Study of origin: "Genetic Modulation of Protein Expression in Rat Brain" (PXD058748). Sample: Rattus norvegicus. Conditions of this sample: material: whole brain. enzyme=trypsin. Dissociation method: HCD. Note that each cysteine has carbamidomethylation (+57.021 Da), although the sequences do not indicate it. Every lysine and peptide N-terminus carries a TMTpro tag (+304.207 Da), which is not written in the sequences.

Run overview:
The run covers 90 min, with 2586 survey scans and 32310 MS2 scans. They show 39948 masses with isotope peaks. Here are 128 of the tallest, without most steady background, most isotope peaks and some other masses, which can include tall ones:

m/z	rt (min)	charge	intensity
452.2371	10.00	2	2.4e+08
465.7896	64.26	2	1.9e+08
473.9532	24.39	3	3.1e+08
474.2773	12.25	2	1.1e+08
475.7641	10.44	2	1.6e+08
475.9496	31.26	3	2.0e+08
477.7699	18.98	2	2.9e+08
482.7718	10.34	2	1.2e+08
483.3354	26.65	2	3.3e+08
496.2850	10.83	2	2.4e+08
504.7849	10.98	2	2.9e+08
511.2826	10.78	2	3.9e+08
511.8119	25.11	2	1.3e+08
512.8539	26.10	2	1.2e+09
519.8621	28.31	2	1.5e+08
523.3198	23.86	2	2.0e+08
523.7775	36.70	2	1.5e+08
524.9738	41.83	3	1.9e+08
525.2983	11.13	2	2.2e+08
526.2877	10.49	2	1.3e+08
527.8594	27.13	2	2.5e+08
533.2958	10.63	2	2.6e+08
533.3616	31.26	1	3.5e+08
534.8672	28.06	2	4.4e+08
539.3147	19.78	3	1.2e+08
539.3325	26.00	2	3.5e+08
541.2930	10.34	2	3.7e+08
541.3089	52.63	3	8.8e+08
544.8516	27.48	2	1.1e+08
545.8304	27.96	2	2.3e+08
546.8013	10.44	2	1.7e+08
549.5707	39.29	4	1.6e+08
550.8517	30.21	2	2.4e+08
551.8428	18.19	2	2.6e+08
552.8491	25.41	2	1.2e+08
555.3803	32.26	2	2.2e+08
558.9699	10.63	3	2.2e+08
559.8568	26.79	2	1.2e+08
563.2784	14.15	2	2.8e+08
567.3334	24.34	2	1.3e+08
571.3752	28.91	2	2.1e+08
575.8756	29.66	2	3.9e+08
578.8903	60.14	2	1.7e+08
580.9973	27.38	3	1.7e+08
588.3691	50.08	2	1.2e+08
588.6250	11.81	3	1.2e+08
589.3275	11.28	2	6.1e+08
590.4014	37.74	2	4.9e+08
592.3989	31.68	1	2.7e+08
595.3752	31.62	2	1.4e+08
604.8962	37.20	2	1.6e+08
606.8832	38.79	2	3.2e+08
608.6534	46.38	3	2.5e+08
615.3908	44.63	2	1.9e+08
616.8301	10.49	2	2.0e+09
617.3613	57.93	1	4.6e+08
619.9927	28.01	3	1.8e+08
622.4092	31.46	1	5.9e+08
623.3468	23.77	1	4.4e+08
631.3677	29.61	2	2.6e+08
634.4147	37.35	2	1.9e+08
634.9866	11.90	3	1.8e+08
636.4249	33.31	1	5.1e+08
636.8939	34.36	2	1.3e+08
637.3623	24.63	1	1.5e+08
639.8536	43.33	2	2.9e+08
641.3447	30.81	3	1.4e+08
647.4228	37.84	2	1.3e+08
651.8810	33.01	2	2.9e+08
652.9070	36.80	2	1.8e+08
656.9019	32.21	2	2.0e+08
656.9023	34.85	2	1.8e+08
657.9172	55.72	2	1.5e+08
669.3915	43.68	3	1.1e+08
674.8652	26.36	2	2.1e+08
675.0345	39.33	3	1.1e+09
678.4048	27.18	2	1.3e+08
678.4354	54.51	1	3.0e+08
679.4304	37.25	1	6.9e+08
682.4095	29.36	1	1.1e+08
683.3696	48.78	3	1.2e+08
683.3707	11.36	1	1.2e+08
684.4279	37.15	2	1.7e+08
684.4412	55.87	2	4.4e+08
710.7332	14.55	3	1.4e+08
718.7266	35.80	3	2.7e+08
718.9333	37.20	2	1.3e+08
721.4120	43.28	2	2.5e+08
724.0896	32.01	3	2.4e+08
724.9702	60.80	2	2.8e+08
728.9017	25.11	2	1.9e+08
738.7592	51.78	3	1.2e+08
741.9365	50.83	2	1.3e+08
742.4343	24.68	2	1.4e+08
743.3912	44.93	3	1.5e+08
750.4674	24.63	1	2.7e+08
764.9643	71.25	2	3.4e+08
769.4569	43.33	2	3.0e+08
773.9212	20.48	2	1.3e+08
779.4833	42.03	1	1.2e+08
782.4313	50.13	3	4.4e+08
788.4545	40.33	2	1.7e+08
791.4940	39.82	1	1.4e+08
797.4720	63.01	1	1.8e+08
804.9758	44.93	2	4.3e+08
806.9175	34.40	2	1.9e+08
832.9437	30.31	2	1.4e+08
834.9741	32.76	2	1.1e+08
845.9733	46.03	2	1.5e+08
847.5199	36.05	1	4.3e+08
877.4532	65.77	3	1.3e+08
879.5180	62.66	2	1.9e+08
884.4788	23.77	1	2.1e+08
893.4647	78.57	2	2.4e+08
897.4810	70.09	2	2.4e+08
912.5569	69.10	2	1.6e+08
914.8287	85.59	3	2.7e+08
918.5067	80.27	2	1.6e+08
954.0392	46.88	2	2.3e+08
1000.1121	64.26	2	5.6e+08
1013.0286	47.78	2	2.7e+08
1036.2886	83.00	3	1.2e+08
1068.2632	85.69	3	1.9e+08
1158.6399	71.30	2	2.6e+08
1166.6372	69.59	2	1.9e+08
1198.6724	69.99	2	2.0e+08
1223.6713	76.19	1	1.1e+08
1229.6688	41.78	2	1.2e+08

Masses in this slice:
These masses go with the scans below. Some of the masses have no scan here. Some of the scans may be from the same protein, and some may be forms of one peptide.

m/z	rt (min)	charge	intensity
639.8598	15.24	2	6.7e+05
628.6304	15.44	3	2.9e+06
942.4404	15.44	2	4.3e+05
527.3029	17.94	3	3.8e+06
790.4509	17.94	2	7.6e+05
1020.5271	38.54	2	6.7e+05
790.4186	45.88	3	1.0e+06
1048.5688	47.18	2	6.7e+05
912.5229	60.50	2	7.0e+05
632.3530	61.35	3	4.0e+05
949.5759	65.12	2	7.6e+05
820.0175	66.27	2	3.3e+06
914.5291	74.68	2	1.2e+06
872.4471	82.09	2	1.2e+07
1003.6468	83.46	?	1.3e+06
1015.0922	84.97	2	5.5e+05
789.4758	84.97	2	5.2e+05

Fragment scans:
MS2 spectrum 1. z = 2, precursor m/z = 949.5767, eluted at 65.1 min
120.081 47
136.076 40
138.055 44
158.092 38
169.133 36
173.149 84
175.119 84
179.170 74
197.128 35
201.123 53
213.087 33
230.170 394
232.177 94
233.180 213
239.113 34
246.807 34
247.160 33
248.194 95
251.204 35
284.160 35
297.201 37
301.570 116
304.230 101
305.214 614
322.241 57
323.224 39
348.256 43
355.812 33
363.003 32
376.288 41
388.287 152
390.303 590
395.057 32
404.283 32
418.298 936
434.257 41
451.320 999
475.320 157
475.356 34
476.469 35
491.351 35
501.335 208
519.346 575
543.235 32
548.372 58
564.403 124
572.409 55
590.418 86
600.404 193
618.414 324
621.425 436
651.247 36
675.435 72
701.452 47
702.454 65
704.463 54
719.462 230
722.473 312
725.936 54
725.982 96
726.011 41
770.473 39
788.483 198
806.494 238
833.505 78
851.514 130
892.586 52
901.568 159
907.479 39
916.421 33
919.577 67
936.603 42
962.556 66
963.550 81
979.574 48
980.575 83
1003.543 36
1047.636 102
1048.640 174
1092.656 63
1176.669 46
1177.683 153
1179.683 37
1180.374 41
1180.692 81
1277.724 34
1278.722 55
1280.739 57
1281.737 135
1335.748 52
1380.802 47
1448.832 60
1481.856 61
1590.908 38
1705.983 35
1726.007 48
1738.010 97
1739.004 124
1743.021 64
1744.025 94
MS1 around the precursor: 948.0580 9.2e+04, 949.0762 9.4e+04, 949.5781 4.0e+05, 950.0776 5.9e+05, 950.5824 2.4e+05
Leading candidate: LTVTSLQETGLK
Confidence: high, 99%
Protein: Filamin-C (Flnc, D3ZHA0)
Ion assignments:
m/z 451.320: y1 +K
m/z 564.403: y2 +L
m/z 621.425: y3 +G
m/z 722.473: y4 +T
m/z 851.514: y5 +E
m/z 979.574: y6 +Q
m/z 1092.656: y7 +L
m/z 1179.683: y8 +S
m/z 1280.739: y9 +T
m/z 418.298: b1 +L
m/z 519.346: b2 +T
m/z 618.414: b3 +V
m/z 719.462: b4 +T
m/z 806.494: b5 +S
m/z 919.577: b6 +L
m/z 1047.636: b7 +Q
m/z 1176.669: b8 +E
m/z 1277.724: b9 +T
m/z 704.463: y4-H2O
m/z 833.505: y5-H2O
m/z 962.556: y6-NH3
m/z 501.335: b2-H2O
m/z 600.404: b3-H2O
m/z 701.452: b4-H2O
m/z 788.483: b5-H2O
m/z 901.568: b6-H2O
m/z 390.303: a1
m/z 491.351: a2
m/z 590.418: a3
m/z 201.123: internal-TV
m/z 305.214: whole tag

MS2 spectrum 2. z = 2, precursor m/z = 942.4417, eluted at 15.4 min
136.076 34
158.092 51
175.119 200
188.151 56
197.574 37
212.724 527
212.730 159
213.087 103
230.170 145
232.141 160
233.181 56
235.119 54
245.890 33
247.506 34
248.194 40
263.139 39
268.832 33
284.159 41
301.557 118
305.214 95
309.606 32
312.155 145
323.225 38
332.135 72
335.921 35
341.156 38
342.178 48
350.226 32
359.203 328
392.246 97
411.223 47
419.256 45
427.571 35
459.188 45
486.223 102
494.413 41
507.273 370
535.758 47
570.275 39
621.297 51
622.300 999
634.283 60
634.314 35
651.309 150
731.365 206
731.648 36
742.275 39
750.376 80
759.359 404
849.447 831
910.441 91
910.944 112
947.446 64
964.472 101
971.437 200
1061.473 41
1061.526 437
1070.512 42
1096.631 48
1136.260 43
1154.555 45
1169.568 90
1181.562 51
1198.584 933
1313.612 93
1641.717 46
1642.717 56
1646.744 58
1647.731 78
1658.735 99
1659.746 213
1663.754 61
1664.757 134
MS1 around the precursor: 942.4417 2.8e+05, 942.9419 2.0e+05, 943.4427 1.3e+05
Leading candidate: SDDHPDVVYETM[+15.9949]R
Confidence: high, 99%
Protein: Adaptor protein, phosphotyrosine interacting with PH domain and leucine zipper 1 (Appl1, A0ABK0M7T7)
Ion assignments:
m/z 175.119: y1 +R
m/z 392.246: b1 +S
m/z 507.273: b2 +D
m/z 622.300: b3 +D
m/z 759.359: b4 +H
m/z 971.437: b6 +PD
m/z 486.223: b6++
m/z 1070.512: b7 +V
m/z 535.758: b7++
m/z 1169.568: b8 +V
m/z 158.092: y1-NH3
m/z 359.203: y3-CH4SO
m/z 651.309: y5-CH4SO
m/z 750.376: y6-CH4SO
m/z 849.447: y7-CH4SO
m/z 964.472: y8-CH4SO
m/z 1061.526: y9-CH4SO
m/z 1198.584: y10-CH4SO
m/z 1313.612: y11-CH4SO
m/z 731.365: a4
m/z 910.441: p-CH4SO++
m/z 312.155: internal-PDV
m/z 411.223: internal-PDVV
m/z 136.076: immonium Y
m/z 305.214: whole tag
m/z 910.944: p-CH4SO++ isotope

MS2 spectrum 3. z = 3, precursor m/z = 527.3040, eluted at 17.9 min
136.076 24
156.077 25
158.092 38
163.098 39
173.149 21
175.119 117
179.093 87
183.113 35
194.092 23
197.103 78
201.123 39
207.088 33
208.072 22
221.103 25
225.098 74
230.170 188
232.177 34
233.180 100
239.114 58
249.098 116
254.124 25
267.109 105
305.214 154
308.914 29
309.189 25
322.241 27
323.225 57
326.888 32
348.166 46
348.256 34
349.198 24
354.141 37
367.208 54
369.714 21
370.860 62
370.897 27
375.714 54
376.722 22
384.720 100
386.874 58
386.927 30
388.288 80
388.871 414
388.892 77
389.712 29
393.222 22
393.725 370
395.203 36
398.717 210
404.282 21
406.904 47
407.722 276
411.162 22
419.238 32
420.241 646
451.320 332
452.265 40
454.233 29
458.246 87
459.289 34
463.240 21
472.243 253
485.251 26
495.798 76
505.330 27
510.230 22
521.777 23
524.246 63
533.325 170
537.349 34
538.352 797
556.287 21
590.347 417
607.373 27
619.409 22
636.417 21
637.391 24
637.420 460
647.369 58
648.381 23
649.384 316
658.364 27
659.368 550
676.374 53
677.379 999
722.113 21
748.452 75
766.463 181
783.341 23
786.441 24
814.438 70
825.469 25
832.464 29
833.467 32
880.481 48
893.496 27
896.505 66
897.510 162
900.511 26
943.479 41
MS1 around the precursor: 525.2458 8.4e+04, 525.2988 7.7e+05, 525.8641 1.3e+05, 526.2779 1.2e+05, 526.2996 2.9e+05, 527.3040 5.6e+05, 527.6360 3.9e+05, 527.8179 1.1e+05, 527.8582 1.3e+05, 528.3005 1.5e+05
Leading candidate: DLGSHEVSK
Confidence: high, 99%
Protein: von Willebrand factor A domain-containing protein 5A (Vwa5a, Q75WE7)
Ion assignments:
m/z 451.320: y1 +K
m/z 538.352: y2 +S
m/z 637.420: y3 +V
m/z 766.463: y4 +E
m/z 452.265: y5++ +H
m/z 420.241: b1 +D
m/z 533.325: b2 +L
m/z 590.347: b3 +G
m/z 677.379: b4 +S
m/z 814.438: b5 +H
m/z 407.722: b5++
m/z 943.479: b6 +E
m/z 472.243: b6++
m/z 521.777: b7++ +V
m/z 619.409: y3-H2O
m/z 748.452: y4-H2O
m/z 659.368: b4-H2O
m/z 398.717: b5-H2O++
m/z 463.240: b6-H2O++
m/z 556.287: b8-H2O++
m/z 505.330: a2
m/z 649.384: a4
m/z 786.441: a5
m/z 197.103: internal-SH-CO
m/z 207.088: internal-SH-H2O
m/z 225.098: internal-SH
m/z 239.114: internal-HE-CO
m/z 249.098: internal-HE-H2O
m/z 267.109: internal-HE
m/z 354.141: internal-SHE
m/z 395.203: internal-LGSH
m/z 411.162: internal-GSHE
m/z 305.214: whole tag

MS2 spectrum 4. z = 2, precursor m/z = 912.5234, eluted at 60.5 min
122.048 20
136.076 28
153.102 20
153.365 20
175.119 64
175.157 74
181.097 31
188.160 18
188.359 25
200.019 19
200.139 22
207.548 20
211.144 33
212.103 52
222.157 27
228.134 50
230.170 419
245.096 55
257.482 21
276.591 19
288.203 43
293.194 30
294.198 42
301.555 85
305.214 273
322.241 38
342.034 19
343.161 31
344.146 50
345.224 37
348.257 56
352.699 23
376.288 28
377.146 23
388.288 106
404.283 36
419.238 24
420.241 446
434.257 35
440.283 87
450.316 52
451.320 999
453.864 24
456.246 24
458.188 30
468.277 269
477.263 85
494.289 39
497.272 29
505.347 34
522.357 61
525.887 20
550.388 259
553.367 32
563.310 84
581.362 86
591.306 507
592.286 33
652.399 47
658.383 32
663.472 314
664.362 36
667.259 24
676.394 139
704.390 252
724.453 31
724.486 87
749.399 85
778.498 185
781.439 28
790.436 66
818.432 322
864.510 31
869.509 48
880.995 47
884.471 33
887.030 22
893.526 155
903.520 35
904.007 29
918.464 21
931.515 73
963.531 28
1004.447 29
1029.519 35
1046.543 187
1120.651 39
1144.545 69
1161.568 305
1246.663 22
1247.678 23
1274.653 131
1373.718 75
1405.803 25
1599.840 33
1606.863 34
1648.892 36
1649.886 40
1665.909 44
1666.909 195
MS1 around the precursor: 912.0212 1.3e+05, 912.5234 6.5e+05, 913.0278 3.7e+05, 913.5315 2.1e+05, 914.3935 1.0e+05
Leading candidate: DGNINIDDLVK
Confidence: high, 99%
Protein: Mitochondrial proton/calcium exchanger protein (Letm1, Q5XIN6)
Ion assignments:
m/z 451.320: y1 +K
m/z 550.388: y2 +V
m/z 663.472: y3 +L
m/z 778.498: y4 +D
m/z 893.526: y5 +D
m/z 1120.651: y7 +NI
m/z 420.241: b1 +D
m/z 477.263: b2 +G
m/z 591.306: b3 +N
m/z 704.390: b4 +I
m/z 818.432: b5 +N
m/z 931.515: b6 +I
m/z 1046.543: b7 +D
m/z 1161.568: b8 +D
m/z 1274.653: b9 +L
m/z 1373.718: b10 +V
m/z 1029.519: b7-NH3
m/z 1144.545: b8-NH3
m/z 563.310: a3
m/z 676.394: a4
m/z 790.436: a5
m/z 1246.663: a9
m/z 903.520: p-H2O++
m/z 904.007: p-NH3++
m/z 200.139: internal-NI-CO
m/z 228.134: internal-NI
m/z 343.161: internal-NID
m/z 344.146: internal-IDD
m/z 456.246: internal-INID
m/z 458.188: internal-NIDD
m/z 305.214: whole tag

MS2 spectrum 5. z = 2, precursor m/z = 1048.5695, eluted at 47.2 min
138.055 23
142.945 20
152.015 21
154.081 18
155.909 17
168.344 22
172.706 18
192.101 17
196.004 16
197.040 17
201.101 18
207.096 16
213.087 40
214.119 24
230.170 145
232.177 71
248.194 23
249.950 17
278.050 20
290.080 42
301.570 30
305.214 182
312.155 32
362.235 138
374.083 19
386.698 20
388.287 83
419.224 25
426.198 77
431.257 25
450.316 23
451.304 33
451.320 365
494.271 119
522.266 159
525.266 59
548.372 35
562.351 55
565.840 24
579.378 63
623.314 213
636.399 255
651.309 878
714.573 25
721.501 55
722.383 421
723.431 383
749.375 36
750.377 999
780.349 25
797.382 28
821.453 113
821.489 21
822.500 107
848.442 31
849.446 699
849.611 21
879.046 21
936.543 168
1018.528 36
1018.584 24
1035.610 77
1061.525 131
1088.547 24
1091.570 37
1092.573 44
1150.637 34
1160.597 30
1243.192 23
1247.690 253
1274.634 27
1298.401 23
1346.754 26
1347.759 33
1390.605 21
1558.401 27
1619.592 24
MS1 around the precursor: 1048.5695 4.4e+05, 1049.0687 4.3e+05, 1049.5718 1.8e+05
Leading candidate: GCEVVPDVNVSGQK
Confidence: high, 99%
Protein: FERM domain containing kindlin 3 (Fermt3, B2GVB9)
Ion assignments:
m/z 451.320: y1 +K
m/z 579.378: y2 +Q
m/z 636.399: y3 +G
m/z 723.431: y4 +S
m/z 822.500: y5 +V
m/z 936.543: y6 +N
m/z 1035.610: y7 +V
m/z 1150.637: y8 +D
m/z 1247.690: y9 +P
m/z 1346.754: y10 +V
m/z 362.235: b1 +G
m/z 522.266: b2 +C
m/z 651.309: b3 +E
m/z 750.377: b4 +V
m/z 849.446: b5 +V
m/z 1061.525: b7 +PD
m/z 1160.597: b8 +V
m/z 1274.634: b9 +N
m/z 562.351: y2-NH3
m/z 1018.584: y7-NH3
m/z 494.271: a2
m/z 623.314: a3
m/z 722.383: a4
m/z 821.453: a5
m/z 213.087: internal-PD
m/z 214.119: internal-VN
m/z 290.080: internal-CE
m/z 312.155: internal-VPD
m/z 426.198: internal-PDVN
m/z 525.266: internal-PDVNV
m/z 305.214: whole tag
m/z 1347.759: y10 isotope

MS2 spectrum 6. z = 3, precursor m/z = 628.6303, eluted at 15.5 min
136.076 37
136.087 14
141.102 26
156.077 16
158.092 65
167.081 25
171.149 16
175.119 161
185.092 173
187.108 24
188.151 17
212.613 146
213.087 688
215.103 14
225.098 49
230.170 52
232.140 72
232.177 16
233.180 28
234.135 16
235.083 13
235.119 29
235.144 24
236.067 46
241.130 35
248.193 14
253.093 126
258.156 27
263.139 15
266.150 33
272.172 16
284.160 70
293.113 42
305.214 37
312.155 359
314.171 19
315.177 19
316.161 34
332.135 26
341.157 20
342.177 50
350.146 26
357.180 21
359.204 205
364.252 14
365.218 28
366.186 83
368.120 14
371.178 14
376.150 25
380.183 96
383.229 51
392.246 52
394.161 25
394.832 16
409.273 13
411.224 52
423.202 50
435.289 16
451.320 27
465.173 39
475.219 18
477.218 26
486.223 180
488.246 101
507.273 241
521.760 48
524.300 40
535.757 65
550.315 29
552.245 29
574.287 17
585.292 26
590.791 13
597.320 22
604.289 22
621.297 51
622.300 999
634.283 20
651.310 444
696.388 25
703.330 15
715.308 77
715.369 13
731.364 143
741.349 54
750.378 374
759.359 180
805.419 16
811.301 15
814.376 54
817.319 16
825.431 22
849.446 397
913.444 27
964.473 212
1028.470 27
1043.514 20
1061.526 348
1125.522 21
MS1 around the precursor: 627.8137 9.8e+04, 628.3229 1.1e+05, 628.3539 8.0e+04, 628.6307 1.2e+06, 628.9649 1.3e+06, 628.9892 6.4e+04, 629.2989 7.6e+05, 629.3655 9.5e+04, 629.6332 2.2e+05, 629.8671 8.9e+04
Same neutral mass as scan 2, in a different charge state and at about the same time. Recurring here: that scan's b1, b2, b3, b4, b6++, b7++ and y1.
Leading candidate: SDDHPDVVYETM[+15.9949]R
Confidence: high, 99%
Protein: Adaptor protein, phosphotyrosine interacting with PH domain and leucine zipper 1 (Appl1, A0ABK0M7T7)
Ion assignments:
m/z 175.119: y1 +R
m/z 423.202: y3 +TM[+15.9949]
m/z 552.245: y4 +E
m/z 715.308: y5 +Y
m/z 814.376: y6 +V
m/z 913.444: y7 +V
m/z 1028.470: y8 +D
m/z 1125.522: y9 +P
m/z 392.246: b1 +S
m/z 507.273: b2 +D
m/z 622.300: b3 +D
m/z 759.359: b4 +H
m/z 380.183: b4++
m/z 486.223: b6++ +PD
m/z 535.757: b7++ +V
m/z 585.292: b8++ +V
m/z 158.092: y1-NH3
m/z 258.156: y2-CH4SO
m/z 359.204: y3-CH4SO
m/z 488.246: y4-CH4SO
m/z 651.310: y5-CH4SO
m/z 750.378: y6-CH4SO
m/z 849.446: y7-CH4SO
m/z 964.473: y8-CH4SO
m/z 1061.526: y9-CH4SO
m/z 604.289: b3-H2O
m/z 741.349: b4-H2O
m/z 371.178: b4-H2O++
m/z 477.218: b6-H2O++
m/z 364.252: a1
m/z 731.364: a4
m/z 312.155: internal-PDV
m/z 314.171: internal-DVV
m/z 350.146: internal-DHP
m/z 368.120: internal-DDH
m/z 376.150: internal-YET-H2O
m/z 394.161: internal-YET
m/z 411.224: internal-PDVV
m/z 465.173: internal-DDHP
m/z 574.287: internal-PDVVY
m/z 703.330: internal-PDVVYE
m/z 136.076: immonium Y
m/z 305.214: whole tag

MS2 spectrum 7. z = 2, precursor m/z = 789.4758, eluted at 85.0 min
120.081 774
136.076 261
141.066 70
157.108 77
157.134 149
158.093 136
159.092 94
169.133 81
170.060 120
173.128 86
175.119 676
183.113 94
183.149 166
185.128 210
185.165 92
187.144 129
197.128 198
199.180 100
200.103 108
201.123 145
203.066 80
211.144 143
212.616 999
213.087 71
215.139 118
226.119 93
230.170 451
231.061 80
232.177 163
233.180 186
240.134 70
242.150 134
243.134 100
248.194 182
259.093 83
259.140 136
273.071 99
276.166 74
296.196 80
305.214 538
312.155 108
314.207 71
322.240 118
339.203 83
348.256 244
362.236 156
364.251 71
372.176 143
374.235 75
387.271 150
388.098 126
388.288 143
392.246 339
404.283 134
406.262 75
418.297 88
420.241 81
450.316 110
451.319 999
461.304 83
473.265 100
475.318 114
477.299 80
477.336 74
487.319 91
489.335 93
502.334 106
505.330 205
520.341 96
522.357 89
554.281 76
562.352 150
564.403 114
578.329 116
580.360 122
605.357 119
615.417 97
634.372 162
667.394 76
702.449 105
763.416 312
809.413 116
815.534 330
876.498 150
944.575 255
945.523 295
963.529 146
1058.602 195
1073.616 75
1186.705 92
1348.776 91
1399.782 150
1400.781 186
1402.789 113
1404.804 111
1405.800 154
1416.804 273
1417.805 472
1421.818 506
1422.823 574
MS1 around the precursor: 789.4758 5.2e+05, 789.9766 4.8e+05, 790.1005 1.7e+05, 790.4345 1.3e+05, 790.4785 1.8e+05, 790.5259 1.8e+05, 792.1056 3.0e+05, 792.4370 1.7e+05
Leading candidate: SLEELSLLLTR
Confidence: high, 99%
Protein: Pleckstrin homology domain containing A7 (Plekha7, A0A8I6A1V7)
Ion assignments:
m/z 175.119: y1 +R
m/z 276.166: y2 +T
m/z 502.334: y4 +LL
m/z 615.417: y5 +L
m/z 702.449: y6 +S
m/z 815.534: y7 +L
m/z 944.575: y8 +E
m/z 1073.616: y9 +E
m/z 1186.705: y10 +L
m/z 392.246: b1 +S
m/z 505.330: b2 +L
m/z 634.372: b3 +E
m/z 763.416: b4 +E
m/z 876.498: b5 +L
m/z 963.529: b6 +S
m/z 157.108: y1-H2O
m/z 158.093: y1-NH3
m/z 259.140: y2-NH3
m/z 487.319: b2-H2O
m/z 945.523: b6-H2O
m/z 1058.602: b7-H2O
m/z 364.251: a1
m/z 477.336: a2
m/z 296.196: internal-LSL-H2O
m/z 314.207: internal-LSL
m/z 372.176: internal-LEE
m/z 305.214: whole tag

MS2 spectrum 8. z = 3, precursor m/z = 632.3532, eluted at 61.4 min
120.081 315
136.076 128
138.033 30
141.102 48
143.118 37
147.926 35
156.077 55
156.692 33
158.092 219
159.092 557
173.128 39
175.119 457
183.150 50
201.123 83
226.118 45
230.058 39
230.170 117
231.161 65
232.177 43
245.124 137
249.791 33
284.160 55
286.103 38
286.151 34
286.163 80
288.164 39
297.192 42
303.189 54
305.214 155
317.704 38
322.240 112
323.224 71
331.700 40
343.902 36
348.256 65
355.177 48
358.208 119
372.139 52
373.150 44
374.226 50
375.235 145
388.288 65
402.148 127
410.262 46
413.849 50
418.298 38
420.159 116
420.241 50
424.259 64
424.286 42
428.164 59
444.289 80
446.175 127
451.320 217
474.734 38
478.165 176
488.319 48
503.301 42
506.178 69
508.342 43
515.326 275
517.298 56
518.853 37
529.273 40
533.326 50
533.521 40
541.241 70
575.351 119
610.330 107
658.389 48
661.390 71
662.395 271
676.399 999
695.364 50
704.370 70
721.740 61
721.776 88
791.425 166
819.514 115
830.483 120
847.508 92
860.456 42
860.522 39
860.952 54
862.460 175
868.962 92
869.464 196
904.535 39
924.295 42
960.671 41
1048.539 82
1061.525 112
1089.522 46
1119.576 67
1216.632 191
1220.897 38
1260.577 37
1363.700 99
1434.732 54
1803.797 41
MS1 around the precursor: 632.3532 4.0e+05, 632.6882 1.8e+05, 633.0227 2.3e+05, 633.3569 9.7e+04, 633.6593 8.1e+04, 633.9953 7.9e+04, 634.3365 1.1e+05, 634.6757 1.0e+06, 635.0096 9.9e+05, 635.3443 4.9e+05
Leading candidate: RAFPAWADTSILSR
Confidence: high, 99%
Protein: Methylmalonate-semialdehyde/malonate-semialdehyde dehydrogenase [acylating], mitochondrial (Aldh6a1, Q02253)
Ion assignments:
m/z 175.119: y1 +R
m/z 375.235: y3 +LS
m/z 488.319: y4 +I
m/z 575.351: y5 +S
m/z 676.399: y6 +T
m/z 791.425: y7 +D
m/z 862.460: y8 +A
m/z 1048.539: y9 +W
m/z 1119.576: y10 +A
m/z 1216.632: y11 +P
m/z 1363.700: y12 +F
m/z 1434.732: y13 +A
m/z 231.161: b1++ +R
m/z 847.508: b5
m/z 424.259: b5++
m/z 517.298: b6++ +W
m/z 610.330: b8++ +AD
m/z 704.370: b10++ +TS
m/z 158.092: y1-NH3
m/z 245.124: y2-NH3
m/z 358.208: y3-NH3
m/z 658.389: y6-H2O
m/z 515.326: b2-NH3
m/z 662.395: b3-NH3
m/z 331.700: b3-NH3++
m/z 830.483: b5-NH3
m/z 695.364: b10-H2O++
m/z 819.514: a5
m/z 173.128: internal-SI-CO
m/z 201.123: internal-SI
m/z 355.177: internal-PAW
m/z 373.150: internal-WAD
m/z 541.241: internal-PAWAD
m/z 120.081: immonium F
m/z 159.092: immonium W
m/z 305.214: whole tag

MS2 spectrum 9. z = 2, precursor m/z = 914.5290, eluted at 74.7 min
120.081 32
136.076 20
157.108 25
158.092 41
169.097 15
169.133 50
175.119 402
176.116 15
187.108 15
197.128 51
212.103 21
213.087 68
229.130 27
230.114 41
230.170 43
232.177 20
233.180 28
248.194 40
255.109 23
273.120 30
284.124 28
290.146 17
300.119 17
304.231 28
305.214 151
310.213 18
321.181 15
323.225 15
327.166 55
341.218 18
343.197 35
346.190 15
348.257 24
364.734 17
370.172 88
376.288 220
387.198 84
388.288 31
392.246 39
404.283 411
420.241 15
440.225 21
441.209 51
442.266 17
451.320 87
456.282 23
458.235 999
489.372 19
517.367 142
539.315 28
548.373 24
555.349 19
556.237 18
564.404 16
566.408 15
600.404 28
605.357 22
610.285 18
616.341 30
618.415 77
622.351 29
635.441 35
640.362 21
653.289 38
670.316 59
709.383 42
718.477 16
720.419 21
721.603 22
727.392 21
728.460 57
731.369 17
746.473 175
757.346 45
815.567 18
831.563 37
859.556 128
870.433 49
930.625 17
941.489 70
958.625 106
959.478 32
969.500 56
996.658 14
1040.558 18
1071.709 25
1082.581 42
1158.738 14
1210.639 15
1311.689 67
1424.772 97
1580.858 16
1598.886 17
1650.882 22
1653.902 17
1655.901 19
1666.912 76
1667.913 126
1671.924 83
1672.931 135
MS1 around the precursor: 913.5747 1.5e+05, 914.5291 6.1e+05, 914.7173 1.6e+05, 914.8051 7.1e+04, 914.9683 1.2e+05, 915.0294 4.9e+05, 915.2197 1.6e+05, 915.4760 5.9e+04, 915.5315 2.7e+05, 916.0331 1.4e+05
Leading candidate: VLTQLVLSPDAPDR
Confidence: high, 99%
Protein: RNA polymerase II subunit A C-terminal domain phosphatase (Ctdp1, A0A0G2K0J7)
Ion assignments:
m/z 175.119: y1 +R
m/z 290.146: y2 +D
m/z 387.198: y3 +P
m/z 458.235: y4 +A
m/z 670.316: y6 +PD
m/z 757.346: y7 +S
m/z 870.433: y8 +L
m/z 969.500: y9 +V
m/z 1082.581: y10 +L
m/z 1210.639: y11 +Q
m/z 1311.689: y12 +T
m/z 1424.772: y13 +L
m/z 404.283: b1 +V
m/z 517.367: b2 +L
m/z 618.415: b3 +T
m/z 746.473: b4 +Q
m/z 859.556: b5 +L
m/z 958.625: b6 +V
m/z 1071.709: b7 +L
m/z 1158.738: b8 +S
m/z 157.108: y1-H2O
m/z 158.092: y1-NH3
m/z 273.120: y2-NH3
m/z 370.172: y3-NH3
m/z 440.225: y4-H2O
m/z 441.209: y4-NH3
m/z 556.237: y5-NH3
m/z 653.289: y6-NH3
m/z 600.404: b3-H2O
m/z 728.460: b4-H2O
m/z 376.288: a1
m/z 489.372: a2
m/z 718.477: a4
m/z 831.563: a5
m/z 930.625: a6
m/z 169.097: internal-AP
m/z 212.103: internal-TQ-H2O
m/z 213.087: internal-PD
m/z 230.114: internal-TQ
m/z 284.124: internal-PDA
m/z 300.119: internal-SPD
m/z 341.218: internal-QLV
m/z 343.197: internal-LTQ
m/z 442.266: internal-TQLV
m/z 456.282: internal-LTQL
m/z 305.214: whole tag

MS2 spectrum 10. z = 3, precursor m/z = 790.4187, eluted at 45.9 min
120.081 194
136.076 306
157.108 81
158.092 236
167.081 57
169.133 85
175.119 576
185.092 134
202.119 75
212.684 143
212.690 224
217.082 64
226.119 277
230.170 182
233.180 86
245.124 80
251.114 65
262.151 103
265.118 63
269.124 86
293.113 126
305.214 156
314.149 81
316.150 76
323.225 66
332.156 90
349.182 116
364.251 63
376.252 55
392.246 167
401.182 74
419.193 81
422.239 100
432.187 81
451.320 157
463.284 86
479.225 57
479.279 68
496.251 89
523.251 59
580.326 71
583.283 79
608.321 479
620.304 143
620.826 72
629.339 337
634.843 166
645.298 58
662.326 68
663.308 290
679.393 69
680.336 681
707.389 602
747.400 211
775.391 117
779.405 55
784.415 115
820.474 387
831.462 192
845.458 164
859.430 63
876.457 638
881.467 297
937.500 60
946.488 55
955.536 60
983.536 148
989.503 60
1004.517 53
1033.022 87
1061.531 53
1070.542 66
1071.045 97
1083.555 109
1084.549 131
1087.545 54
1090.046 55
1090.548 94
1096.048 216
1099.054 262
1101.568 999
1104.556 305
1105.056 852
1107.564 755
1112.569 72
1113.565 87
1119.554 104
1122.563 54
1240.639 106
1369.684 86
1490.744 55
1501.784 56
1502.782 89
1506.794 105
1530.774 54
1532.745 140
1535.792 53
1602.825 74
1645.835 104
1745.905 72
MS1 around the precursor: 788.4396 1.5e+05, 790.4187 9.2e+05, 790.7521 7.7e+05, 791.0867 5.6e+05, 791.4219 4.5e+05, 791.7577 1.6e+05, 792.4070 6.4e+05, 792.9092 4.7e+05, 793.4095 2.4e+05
Leading candidate: SSEVLYERPQPVPSFSSR
Confidence: high, 99%
Protein: Coiled-coil domain containing 120 (Ccdc120, A0ABK0L0U5)
Ion assignments:
m/z 175.119: y1 +R
m/z 262.151: y2 +S
m/z 349.182: y3 +S
m/z 496.251: y4 +F
m/z 583.283: y5 +S
m/z 680.336: y6 +P
m/z 779.405: y7 +V
m/z 876.457: y8 +P
m/z 1004.517: y9 +Q
m/z 1101.568: y10 +P
m/z 629.339: y11++ +R
m/z 775.391: y13++ +YE
m/z 881.467: y15++ +VL
m/z 989.503: y17++ +SE
m/z 392.246: b1 +S
m/z 479.279: b2 +S
m/z 608.321: b3 +E
m/z 707.389: b4 +V
m/z 820.474: b5 +L
m/z 983.536: b6 +Y
m/z 1112.569: b7 +E
m/z 634.843: b8++ +R
m/z 747.400: b10++ +PQ
m/z 845.458: b12++ +PV
m/z 937.500: b14++ +PS
m/z 157.108: y1-H2O
m/z 158.092: y1-NH3
m/z 245.124: y2-NH3
m/z 332.156: y3-NH3
m/z 479.225: y4-NH3
m/z 662.326: y6-H2O
m/z 663.308: y6-NH3
m/z 859.430: y8-NH3
m/z 1083.555: y10-H2O
m/z 1084.549: y10-NH3
m/z 1240.639: y11-NH3
m/z 620.826: y11-NH3++
m/z 1369.684: y12-NH3
m/z 1532.745: y13-NH3
m/z 1645.835: y14-NH3
m/z 364.251: a1
m/z 580.326: a3
m/z 679.393: a4
m/z 955.536: a6
m/z 784.415: p-H2O+++
m/z 167.081: internal-PS-H2O
m/z 185.092: internal-PS
m/z 217.082: internal-SE
m/z 226.119: internal-PQ
m/z 265.118: internal-YE-CO
m/z 293.113: internal-YE
m/z 316.150: internal-SEV
m/z 419.193: internal-PSFS
m/z 422.239: internal-PQPV
m/z 120.081: immonium F
m/z 136.076: immonium Y
m/z 305.214: whole tag
m/z 1113.565: b7 isotope

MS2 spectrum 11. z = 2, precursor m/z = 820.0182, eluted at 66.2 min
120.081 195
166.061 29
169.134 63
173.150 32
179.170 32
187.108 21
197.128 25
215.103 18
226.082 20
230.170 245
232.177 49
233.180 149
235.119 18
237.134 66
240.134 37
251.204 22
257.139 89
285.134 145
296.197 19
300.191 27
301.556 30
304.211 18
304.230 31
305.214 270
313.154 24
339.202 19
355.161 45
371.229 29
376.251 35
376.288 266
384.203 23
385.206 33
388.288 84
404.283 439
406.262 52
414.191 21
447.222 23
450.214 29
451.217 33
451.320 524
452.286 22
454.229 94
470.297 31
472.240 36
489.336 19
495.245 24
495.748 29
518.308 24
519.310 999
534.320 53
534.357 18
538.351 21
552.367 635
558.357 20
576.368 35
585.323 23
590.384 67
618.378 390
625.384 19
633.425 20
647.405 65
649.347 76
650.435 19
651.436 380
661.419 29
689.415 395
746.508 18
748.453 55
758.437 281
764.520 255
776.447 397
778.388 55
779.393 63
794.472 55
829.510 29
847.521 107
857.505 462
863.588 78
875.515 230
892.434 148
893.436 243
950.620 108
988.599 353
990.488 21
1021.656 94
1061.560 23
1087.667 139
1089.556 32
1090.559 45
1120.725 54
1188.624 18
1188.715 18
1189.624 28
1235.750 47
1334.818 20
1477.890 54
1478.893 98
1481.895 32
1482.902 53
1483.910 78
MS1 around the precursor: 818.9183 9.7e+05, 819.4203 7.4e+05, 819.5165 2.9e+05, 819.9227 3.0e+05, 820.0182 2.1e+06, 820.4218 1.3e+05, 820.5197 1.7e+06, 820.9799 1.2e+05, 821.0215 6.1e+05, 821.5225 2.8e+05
Leading candidate: VDVASVIVTK
Confidence: high, 99%
Protein: Signal recognition particle subunit SRP54 (Srp54, Q6AYB5)
Ion assignments:
m/z 451.320: y1 +K
m/z 552.367: y2 +T
m/z 651.436: y3 +V
m/z 764.520: y4 +I
m/z 863.588: y5 +V
m/z 950.620: y6 +S
m/z 1021.656: y7 +A
m/z 1120.725: y8 +V
m/z 1235.750: y9 +D
m/z 404.283: b1 +V
m/z 519.310: b2 +D
m/z 618.378: b3 +V
m/z 689.415: b4 +A
m/z 776.447: b5 +S
m/z 875.515: b6 +V
m/z 988.599: b7 +I
m/z 1087.667: b8 +V
m/z 1188.715: b9 +T
m/z 534.357: y2-H2O
m/z 633.425: y3-H2O
m/z 746.508: y4-H2O
m/z 758.437: b5-H2O
m/z 857.505: b6-H2O
m/z 376.288: a1
m/z 590.384: a3
m/z 661.419: a4
m/z 748.453: a5
m/z 847.521: a6
m/z 187.108: internal-SV
m/z 215.103: internal-DV
m/z 300.191: internal-SVI
m/z 371.229: internal-ASVI
m/z 305.214: whole tag

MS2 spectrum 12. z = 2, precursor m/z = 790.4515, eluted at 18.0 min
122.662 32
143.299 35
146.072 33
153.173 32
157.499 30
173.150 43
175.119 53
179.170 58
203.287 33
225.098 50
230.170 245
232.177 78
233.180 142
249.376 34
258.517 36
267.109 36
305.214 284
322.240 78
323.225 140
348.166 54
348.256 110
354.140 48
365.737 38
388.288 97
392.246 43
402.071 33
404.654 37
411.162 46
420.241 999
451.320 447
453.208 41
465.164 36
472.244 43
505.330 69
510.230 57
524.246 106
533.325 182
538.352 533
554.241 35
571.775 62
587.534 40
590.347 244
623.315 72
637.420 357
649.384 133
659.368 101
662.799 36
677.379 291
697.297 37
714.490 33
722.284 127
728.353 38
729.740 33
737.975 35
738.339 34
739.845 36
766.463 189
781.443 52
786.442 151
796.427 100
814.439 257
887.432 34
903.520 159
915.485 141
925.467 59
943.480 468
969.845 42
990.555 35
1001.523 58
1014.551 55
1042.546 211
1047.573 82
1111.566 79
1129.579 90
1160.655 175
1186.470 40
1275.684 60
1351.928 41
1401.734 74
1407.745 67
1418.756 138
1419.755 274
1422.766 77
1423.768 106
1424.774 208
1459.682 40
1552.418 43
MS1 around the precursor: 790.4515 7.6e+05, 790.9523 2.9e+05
The same neutral mass as scan 3, in a different charge state and at about the same time. Shared peaks include that scan's b4, b5, b6, b6++, y1, y2, y3 and y4.
Leading candidate: DLGSHEVSK
Confidence: high, 99%
Protein: von Willebrand factor A domain-containing protein 5A (Vwa5a, Q75WE7)
Ion assignments:
m/z 451.320: y1 +K
m/z 538.352: y2 +S
m/z 637.420: y3 +V
m/z 766.463: y4 +E
m/z 903.520: y5 +H
m/z 990.555: y6 +S
m/z 1047.573: y7 +G
m/z 1160.655: y8 +L
m/z 420.241: b1 +D
m/z 533.325: b2 +L
m/z 590.347: b3 +G
m/z 677.379: b4 +S
m/z 814.439: b5 +H
m/z 943.480: b6 +E
m/z 472.244: b6++
m/z 1042.546: b7 +V
m/z 1129.579: b8 +S
m/z 659.368: b4-H2O
m/z 796.427: b5-H2O
m/z 925.467: b6-H2O
m/z 1111.566: b8-H2O
m/z 392.246: a1
m/z 505.330: a2
m/z 649.384: a4
m/z 786.442: a5
m/z 915.485: a6
m/z 1014.551: a7
m/z 781.443: p-H2O++
m/z 225.098: internal-SH
m/z 267.109: internal-HE
m/z 354.140: internal-SHE
m/z 411.162: internal-GSHE
m/z 453.208: internal-SHEV
m/z 305.214: whole tag

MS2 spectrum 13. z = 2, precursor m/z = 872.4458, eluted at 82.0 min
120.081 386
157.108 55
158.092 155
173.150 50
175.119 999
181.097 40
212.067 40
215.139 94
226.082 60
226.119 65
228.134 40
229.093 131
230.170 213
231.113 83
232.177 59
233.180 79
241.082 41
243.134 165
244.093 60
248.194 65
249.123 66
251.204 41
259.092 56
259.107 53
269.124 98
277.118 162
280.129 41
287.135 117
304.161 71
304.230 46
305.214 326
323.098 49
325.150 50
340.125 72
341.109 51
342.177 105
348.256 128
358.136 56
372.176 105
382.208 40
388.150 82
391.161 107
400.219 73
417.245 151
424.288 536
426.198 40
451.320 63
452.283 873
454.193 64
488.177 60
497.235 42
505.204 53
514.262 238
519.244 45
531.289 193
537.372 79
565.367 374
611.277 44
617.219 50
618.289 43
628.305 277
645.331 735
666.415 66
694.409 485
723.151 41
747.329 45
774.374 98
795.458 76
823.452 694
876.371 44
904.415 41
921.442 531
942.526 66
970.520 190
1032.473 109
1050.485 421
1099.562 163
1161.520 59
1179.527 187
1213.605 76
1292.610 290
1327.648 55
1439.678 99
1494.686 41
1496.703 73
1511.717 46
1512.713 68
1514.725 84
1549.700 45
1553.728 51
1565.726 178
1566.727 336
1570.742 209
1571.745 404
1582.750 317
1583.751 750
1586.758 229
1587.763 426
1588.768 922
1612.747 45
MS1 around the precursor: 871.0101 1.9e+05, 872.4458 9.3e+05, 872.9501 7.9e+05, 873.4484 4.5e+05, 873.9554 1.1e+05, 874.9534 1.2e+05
Leading candidate: FLEEFENNLER
Confidence: high, 99%
Protein: Rap guanine nucleotide exchange factor 2 (Rapgef2, F1M386)
Ion assignments:
m/z 175.119: y1 +R
m/z 304.161: y2 +E
m/z 417.245: y3 +L
m/z 531.289: y4 +N
m/z 645.331: y5 +N
m/z 774.374: y6 +E
m/z 921.442: y7 +F
m/z 1050.485: y8 +E
m/z 1179.527: y9 +E
m/z 1292.610: y10 +L
m/z 452.283: b1 +F
m/z 565.367: b2 +L
m/z 694.409: b3 +E
m/z 823.452: b4 +E
m/z 970.520: b5 +F
m/z 1099.562: b6 +E
m/z 1213.605: b7 +N
m/z 1327.648: b8 +N
m/z 157.108: y1-H2O
m/z 158.092: y1-NH3
m/z 287.135: y2-NH3
m/z 400.219: y3-NH3
m/z 514.262: y4-NH3
m/z 628.305: y5-NH3
m/z 904.415: y7-NH3
m/z 1032.473: y8-H2O
m/z 1161.520: y9-H2O
m/z 424.288: a1
m/z 537.372: a2
m/z 666.415: a3
m/z 795.458: a4
m/z 942.526: a5
m/z 215.139: internal-LE-CO
m/z 226.082: internal-EN-H2O
m/z 228.134: internal-NL
m/z 229.093: internal-NN
m/z 241.082: internal-EE-H2O
m/z 243.134: internal-LE
m/z 244.093: internal-EN
m/z 249.123: internal-EF-CO
m/z 259.092: internal-EE
m/z 259.107: internal-EF-H2O
m/z 277.118: internal-EF
m/z 340.125: internal-ENN-H2O
m/z 342.177: internal-NNL
m/z 358.136: internal-ENN
m/z 372.176: internal-LEE
m/z 391.161: internal-FEN
m/z 505.204: internal-FENN
m/z 519.244: internal-LEEF
m/z 120.081: immonium F
m/z 305.214: whole tag

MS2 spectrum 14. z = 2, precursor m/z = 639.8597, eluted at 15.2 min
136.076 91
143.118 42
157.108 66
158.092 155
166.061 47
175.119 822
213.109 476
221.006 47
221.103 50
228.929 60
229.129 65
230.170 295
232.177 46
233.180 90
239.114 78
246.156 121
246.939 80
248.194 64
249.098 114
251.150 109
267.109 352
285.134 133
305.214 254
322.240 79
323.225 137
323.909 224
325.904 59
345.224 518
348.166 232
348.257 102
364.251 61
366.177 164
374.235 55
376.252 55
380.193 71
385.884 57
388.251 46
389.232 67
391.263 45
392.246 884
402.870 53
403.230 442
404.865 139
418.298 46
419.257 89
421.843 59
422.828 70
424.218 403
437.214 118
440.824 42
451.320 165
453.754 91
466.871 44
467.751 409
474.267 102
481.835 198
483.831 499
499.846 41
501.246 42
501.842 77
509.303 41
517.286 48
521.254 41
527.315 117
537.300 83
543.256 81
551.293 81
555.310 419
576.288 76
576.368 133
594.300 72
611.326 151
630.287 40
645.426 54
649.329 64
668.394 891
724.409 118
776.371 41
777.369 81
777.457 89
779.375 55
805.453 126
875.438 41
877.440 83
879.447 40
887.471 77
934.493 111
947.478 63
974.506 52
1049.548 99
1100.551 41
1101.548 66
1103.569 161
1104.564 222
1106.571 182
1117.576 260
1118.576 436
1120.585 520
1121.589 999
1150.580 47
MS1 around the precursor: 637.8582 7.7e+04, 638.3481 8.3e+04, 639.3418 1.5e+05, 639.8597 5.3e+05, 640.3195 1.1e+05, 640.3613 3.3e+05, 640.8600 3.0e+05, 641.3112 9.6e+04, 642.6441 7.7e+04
Leading candidate: SYIHEVAR
Confidence: high, 99%
Protein: Unconventional myosin-Id (Myo1d, Q63357)
Ion assignments:
m/z 175.119: y1 +R
m/z 246.156: y2 +A
m/z 345.224: y3 +V
m/z 474.267: y4 +E
m/z 611.326: y5 +H
m/z 724.409: y6 +I
m/z 887.471: y7 +Y
m/z 392.246: b1 +S
m/z 555.310: b2 +Y
m/z 668.394: b3 +I
m/z 805.453: b4 +H
m/z 403.230: b4++
m/z 934.493: b5 +E
m/z 467.751: b5++
m/z 517.286: b6++ +V
m/z 157.108: y1-H2O
m/z 158.092: y1-NH3
m/z 229.129: y2-NH3
m/z 594.300: y5-NH3
m/z 537.300: b2-H2O
m/z 364.251: a1
m/z 527.315: a2
m/z 777.457: a4
m/z 348.166: internal-HEV-H2O
m/z 366.177: internal-HEV
m/z 380.193: internal-IHE
m/z 437.214: internal-HEVA
m/z 543.256: internal-YIHE
m/z 136.076: immonium Y
m/z 305.214: whole tag

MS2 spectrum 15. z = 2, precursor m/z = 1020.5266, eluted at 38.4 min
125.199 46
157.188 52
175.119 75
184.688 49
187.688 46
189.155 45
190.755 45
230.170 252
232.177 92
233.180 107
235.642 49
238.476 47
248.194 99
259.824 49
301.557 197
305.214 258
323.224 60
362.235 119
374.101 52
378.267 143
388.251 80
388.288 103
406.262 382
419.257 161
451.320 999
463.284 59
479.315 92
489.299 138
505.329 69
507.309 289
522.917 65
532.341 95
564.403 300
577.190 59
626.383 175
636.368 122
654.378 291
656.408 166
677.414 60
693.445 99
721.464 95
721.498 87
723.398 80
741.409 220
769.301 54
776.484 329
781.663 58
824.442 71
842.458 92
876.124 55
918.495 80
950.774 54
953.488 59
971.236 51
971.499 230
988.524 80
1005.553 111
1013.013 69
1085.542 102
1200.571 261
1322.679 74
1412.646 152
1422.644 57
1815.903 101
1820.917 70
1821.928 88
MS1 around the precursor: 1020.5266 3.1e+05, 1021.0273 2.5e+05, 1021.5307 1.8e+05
Leading candidate: TTFSTENDM[+15.9949]EIK
Confidence: high, 99%
Protein: RB1-inducible coiled-coil protein 1 (Rb1cc1, D3ZHK4)
Ion assignments:
m/z 451.320: y1 +K
m/z 564.403: y2 +I
m/z 693.445: y3 +E
m/z 406.262: b1 +T
m/z 507.309: b2 +T
m/z 654.378: b3 +F
m/z 741.409: b4 +S
m/z 842.458: b5 +T
m/z 971.499: b6 +E
m/z 1085.542: b7 +N
m/z 1200.571: b8 +D
m/z 776.484: y4-CH4SO
m/z 1005.553: y6-CH4SO
m/z 1322.679: y9-CH4SO
m/z 489.299: b2-H2O
m/z 636.368: b3-H2O
m/z 723.398: b4-H2O
m/z 824.442: b5-H2O
m/z 953.488: b6-H2O
m/z 1412.646: b10-CH4SO
m/z 378.267: a1
m/z 479.315: a2
m/z 626.383: a3
m/z 988.524: p-CH4SO++
m/z 305.214: whole tag

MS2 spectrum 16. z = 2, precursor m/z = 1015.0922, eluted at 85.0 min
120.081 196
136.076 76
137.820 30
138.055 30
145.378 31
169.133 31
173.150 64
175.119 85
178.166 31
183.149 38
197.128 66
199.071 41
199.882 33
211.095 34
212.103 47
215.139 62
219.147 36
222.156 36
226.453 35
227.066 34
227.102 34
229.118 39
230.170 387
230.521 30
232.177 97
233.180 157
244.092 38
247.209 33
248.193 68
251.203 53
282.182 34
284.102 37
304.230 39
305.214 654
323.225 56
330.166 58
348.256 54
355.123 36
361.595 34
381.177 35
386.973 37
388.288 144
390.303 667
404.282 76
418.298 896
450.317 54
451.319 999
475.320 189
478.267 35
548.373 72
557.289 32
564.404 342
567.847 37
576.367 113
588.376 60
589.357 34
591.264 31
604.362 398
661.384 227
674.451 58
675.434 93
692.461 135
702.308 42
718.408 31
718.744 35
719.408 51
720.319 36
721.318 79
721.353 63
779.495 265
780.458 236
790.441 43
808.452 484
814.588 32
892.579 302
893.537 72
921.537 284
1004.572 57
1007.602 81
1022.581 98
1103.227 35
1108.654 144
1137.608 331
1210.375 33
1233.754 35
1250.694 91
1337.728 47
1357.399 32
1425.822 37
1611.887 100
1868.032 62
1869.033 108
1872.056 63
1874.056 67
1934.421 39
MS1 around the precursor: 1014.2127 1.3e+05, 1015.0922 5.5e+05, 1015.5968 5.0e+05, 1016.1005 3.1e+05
Leading candidate: IGEGFLTDLSQLK
Confidence: high, 99%
Protein: Glycogen phosphorylase, brain form (Pygb, P53534)
Ion assignments:
m/z 451.319: y1 +K
m/z 564.404: y2 +L
m/z 692.461: y3 +Q
m/z 779.495: y4 +S
m/z 892.579: y5 +L
m/z 1007.602: y6 +D
m/z 1108.654: y7 +T
m/z 1425.822: y10 +GFL
m/z 1611.887: y12 +GE
m/z 418.298: b1 +I
m/z 475.320: b2 +G
m/z 604.362: b3 +E
m/z 661.384: b4 +G
m/z 808.452: b5 +F
m/z 921.537: b6 +L
m/z 1022.581: b7 +T
m/z 1137.608: b8 +D
m/z 1250.694: b9 +L
m/z 1337.728: b10 +S
m/z 674.451: y3-H2O
m/z 675.434: y3-NH3
m/z 790.441: b5-H2O
m/z 1004.572: b7-H2O
m/z 390.303: a1
m/z 576.367: a3
m/z 780.458: a5
m/z 893.537: a6
m/z 197.128: internal-LT-H2O
m/z 215.139: internal-LT
m/z 229.118: internal-DL
m/z 244.092: internal-GEG
m/z 330.166: internal-LTD
m/z 120.081: immonium F
m/z 305.214: whole tag

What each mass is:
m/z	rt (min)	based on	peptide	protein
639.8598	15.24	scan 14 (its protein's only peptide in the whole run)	SYIHEVAR	Myo1d (rests on one peptide)
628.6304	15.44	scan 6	SDDHPDVVYETM[+15.9949]R	Appl1
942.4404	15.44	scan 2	SDDHPDVVYETM[+15.9949]R	Appl1
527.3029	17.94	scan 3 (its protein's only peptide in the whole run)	DLGSHEVSK	Vwa5a (rests on one peptide)
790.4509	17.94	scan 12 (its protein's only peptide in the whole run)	DLGSHEVSK	Vwa5a (rests on one peptide)
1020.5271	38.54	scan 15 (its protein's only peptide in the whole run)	TTFSTENDM[+15.9949]EIK	Rb1cc1 (rests on one peptide)
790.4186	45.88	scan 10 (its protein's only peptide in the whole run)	SSEVLYERPQPVPSFSSR	Ccdc120 (rests on one peptide)
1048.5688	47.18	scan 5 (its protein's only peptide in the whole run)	GCEVVPDVNVSGQK	Fermt3 (rests on one peptide)
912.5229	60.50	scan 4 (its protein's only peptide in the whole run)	DGNINIDDLVK	Letm1 (rests on one peptide)
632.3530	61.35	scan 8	RAFPAWADTSILSR	Aldh6a1
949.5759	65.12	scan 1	LTVTSLQETGLK	Flnc
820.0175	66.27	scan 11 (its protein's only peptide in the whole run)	VDVASVIVTK	Srp54 (rests on one peptide)
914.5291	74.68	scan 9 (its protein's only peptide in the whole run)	VLTQLVLSPDAPDR	Ctdp1 (rests on one peptide)
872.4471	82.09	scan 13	FLEEFENNLER	Rapgef2
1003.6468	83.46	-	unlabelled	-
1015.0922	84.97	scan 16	IGEGFLTDLSQLK	Pygb
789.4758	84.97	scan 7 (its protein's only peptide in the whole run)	SLEELSLLLTR	Plekha7 (rests on one peptide)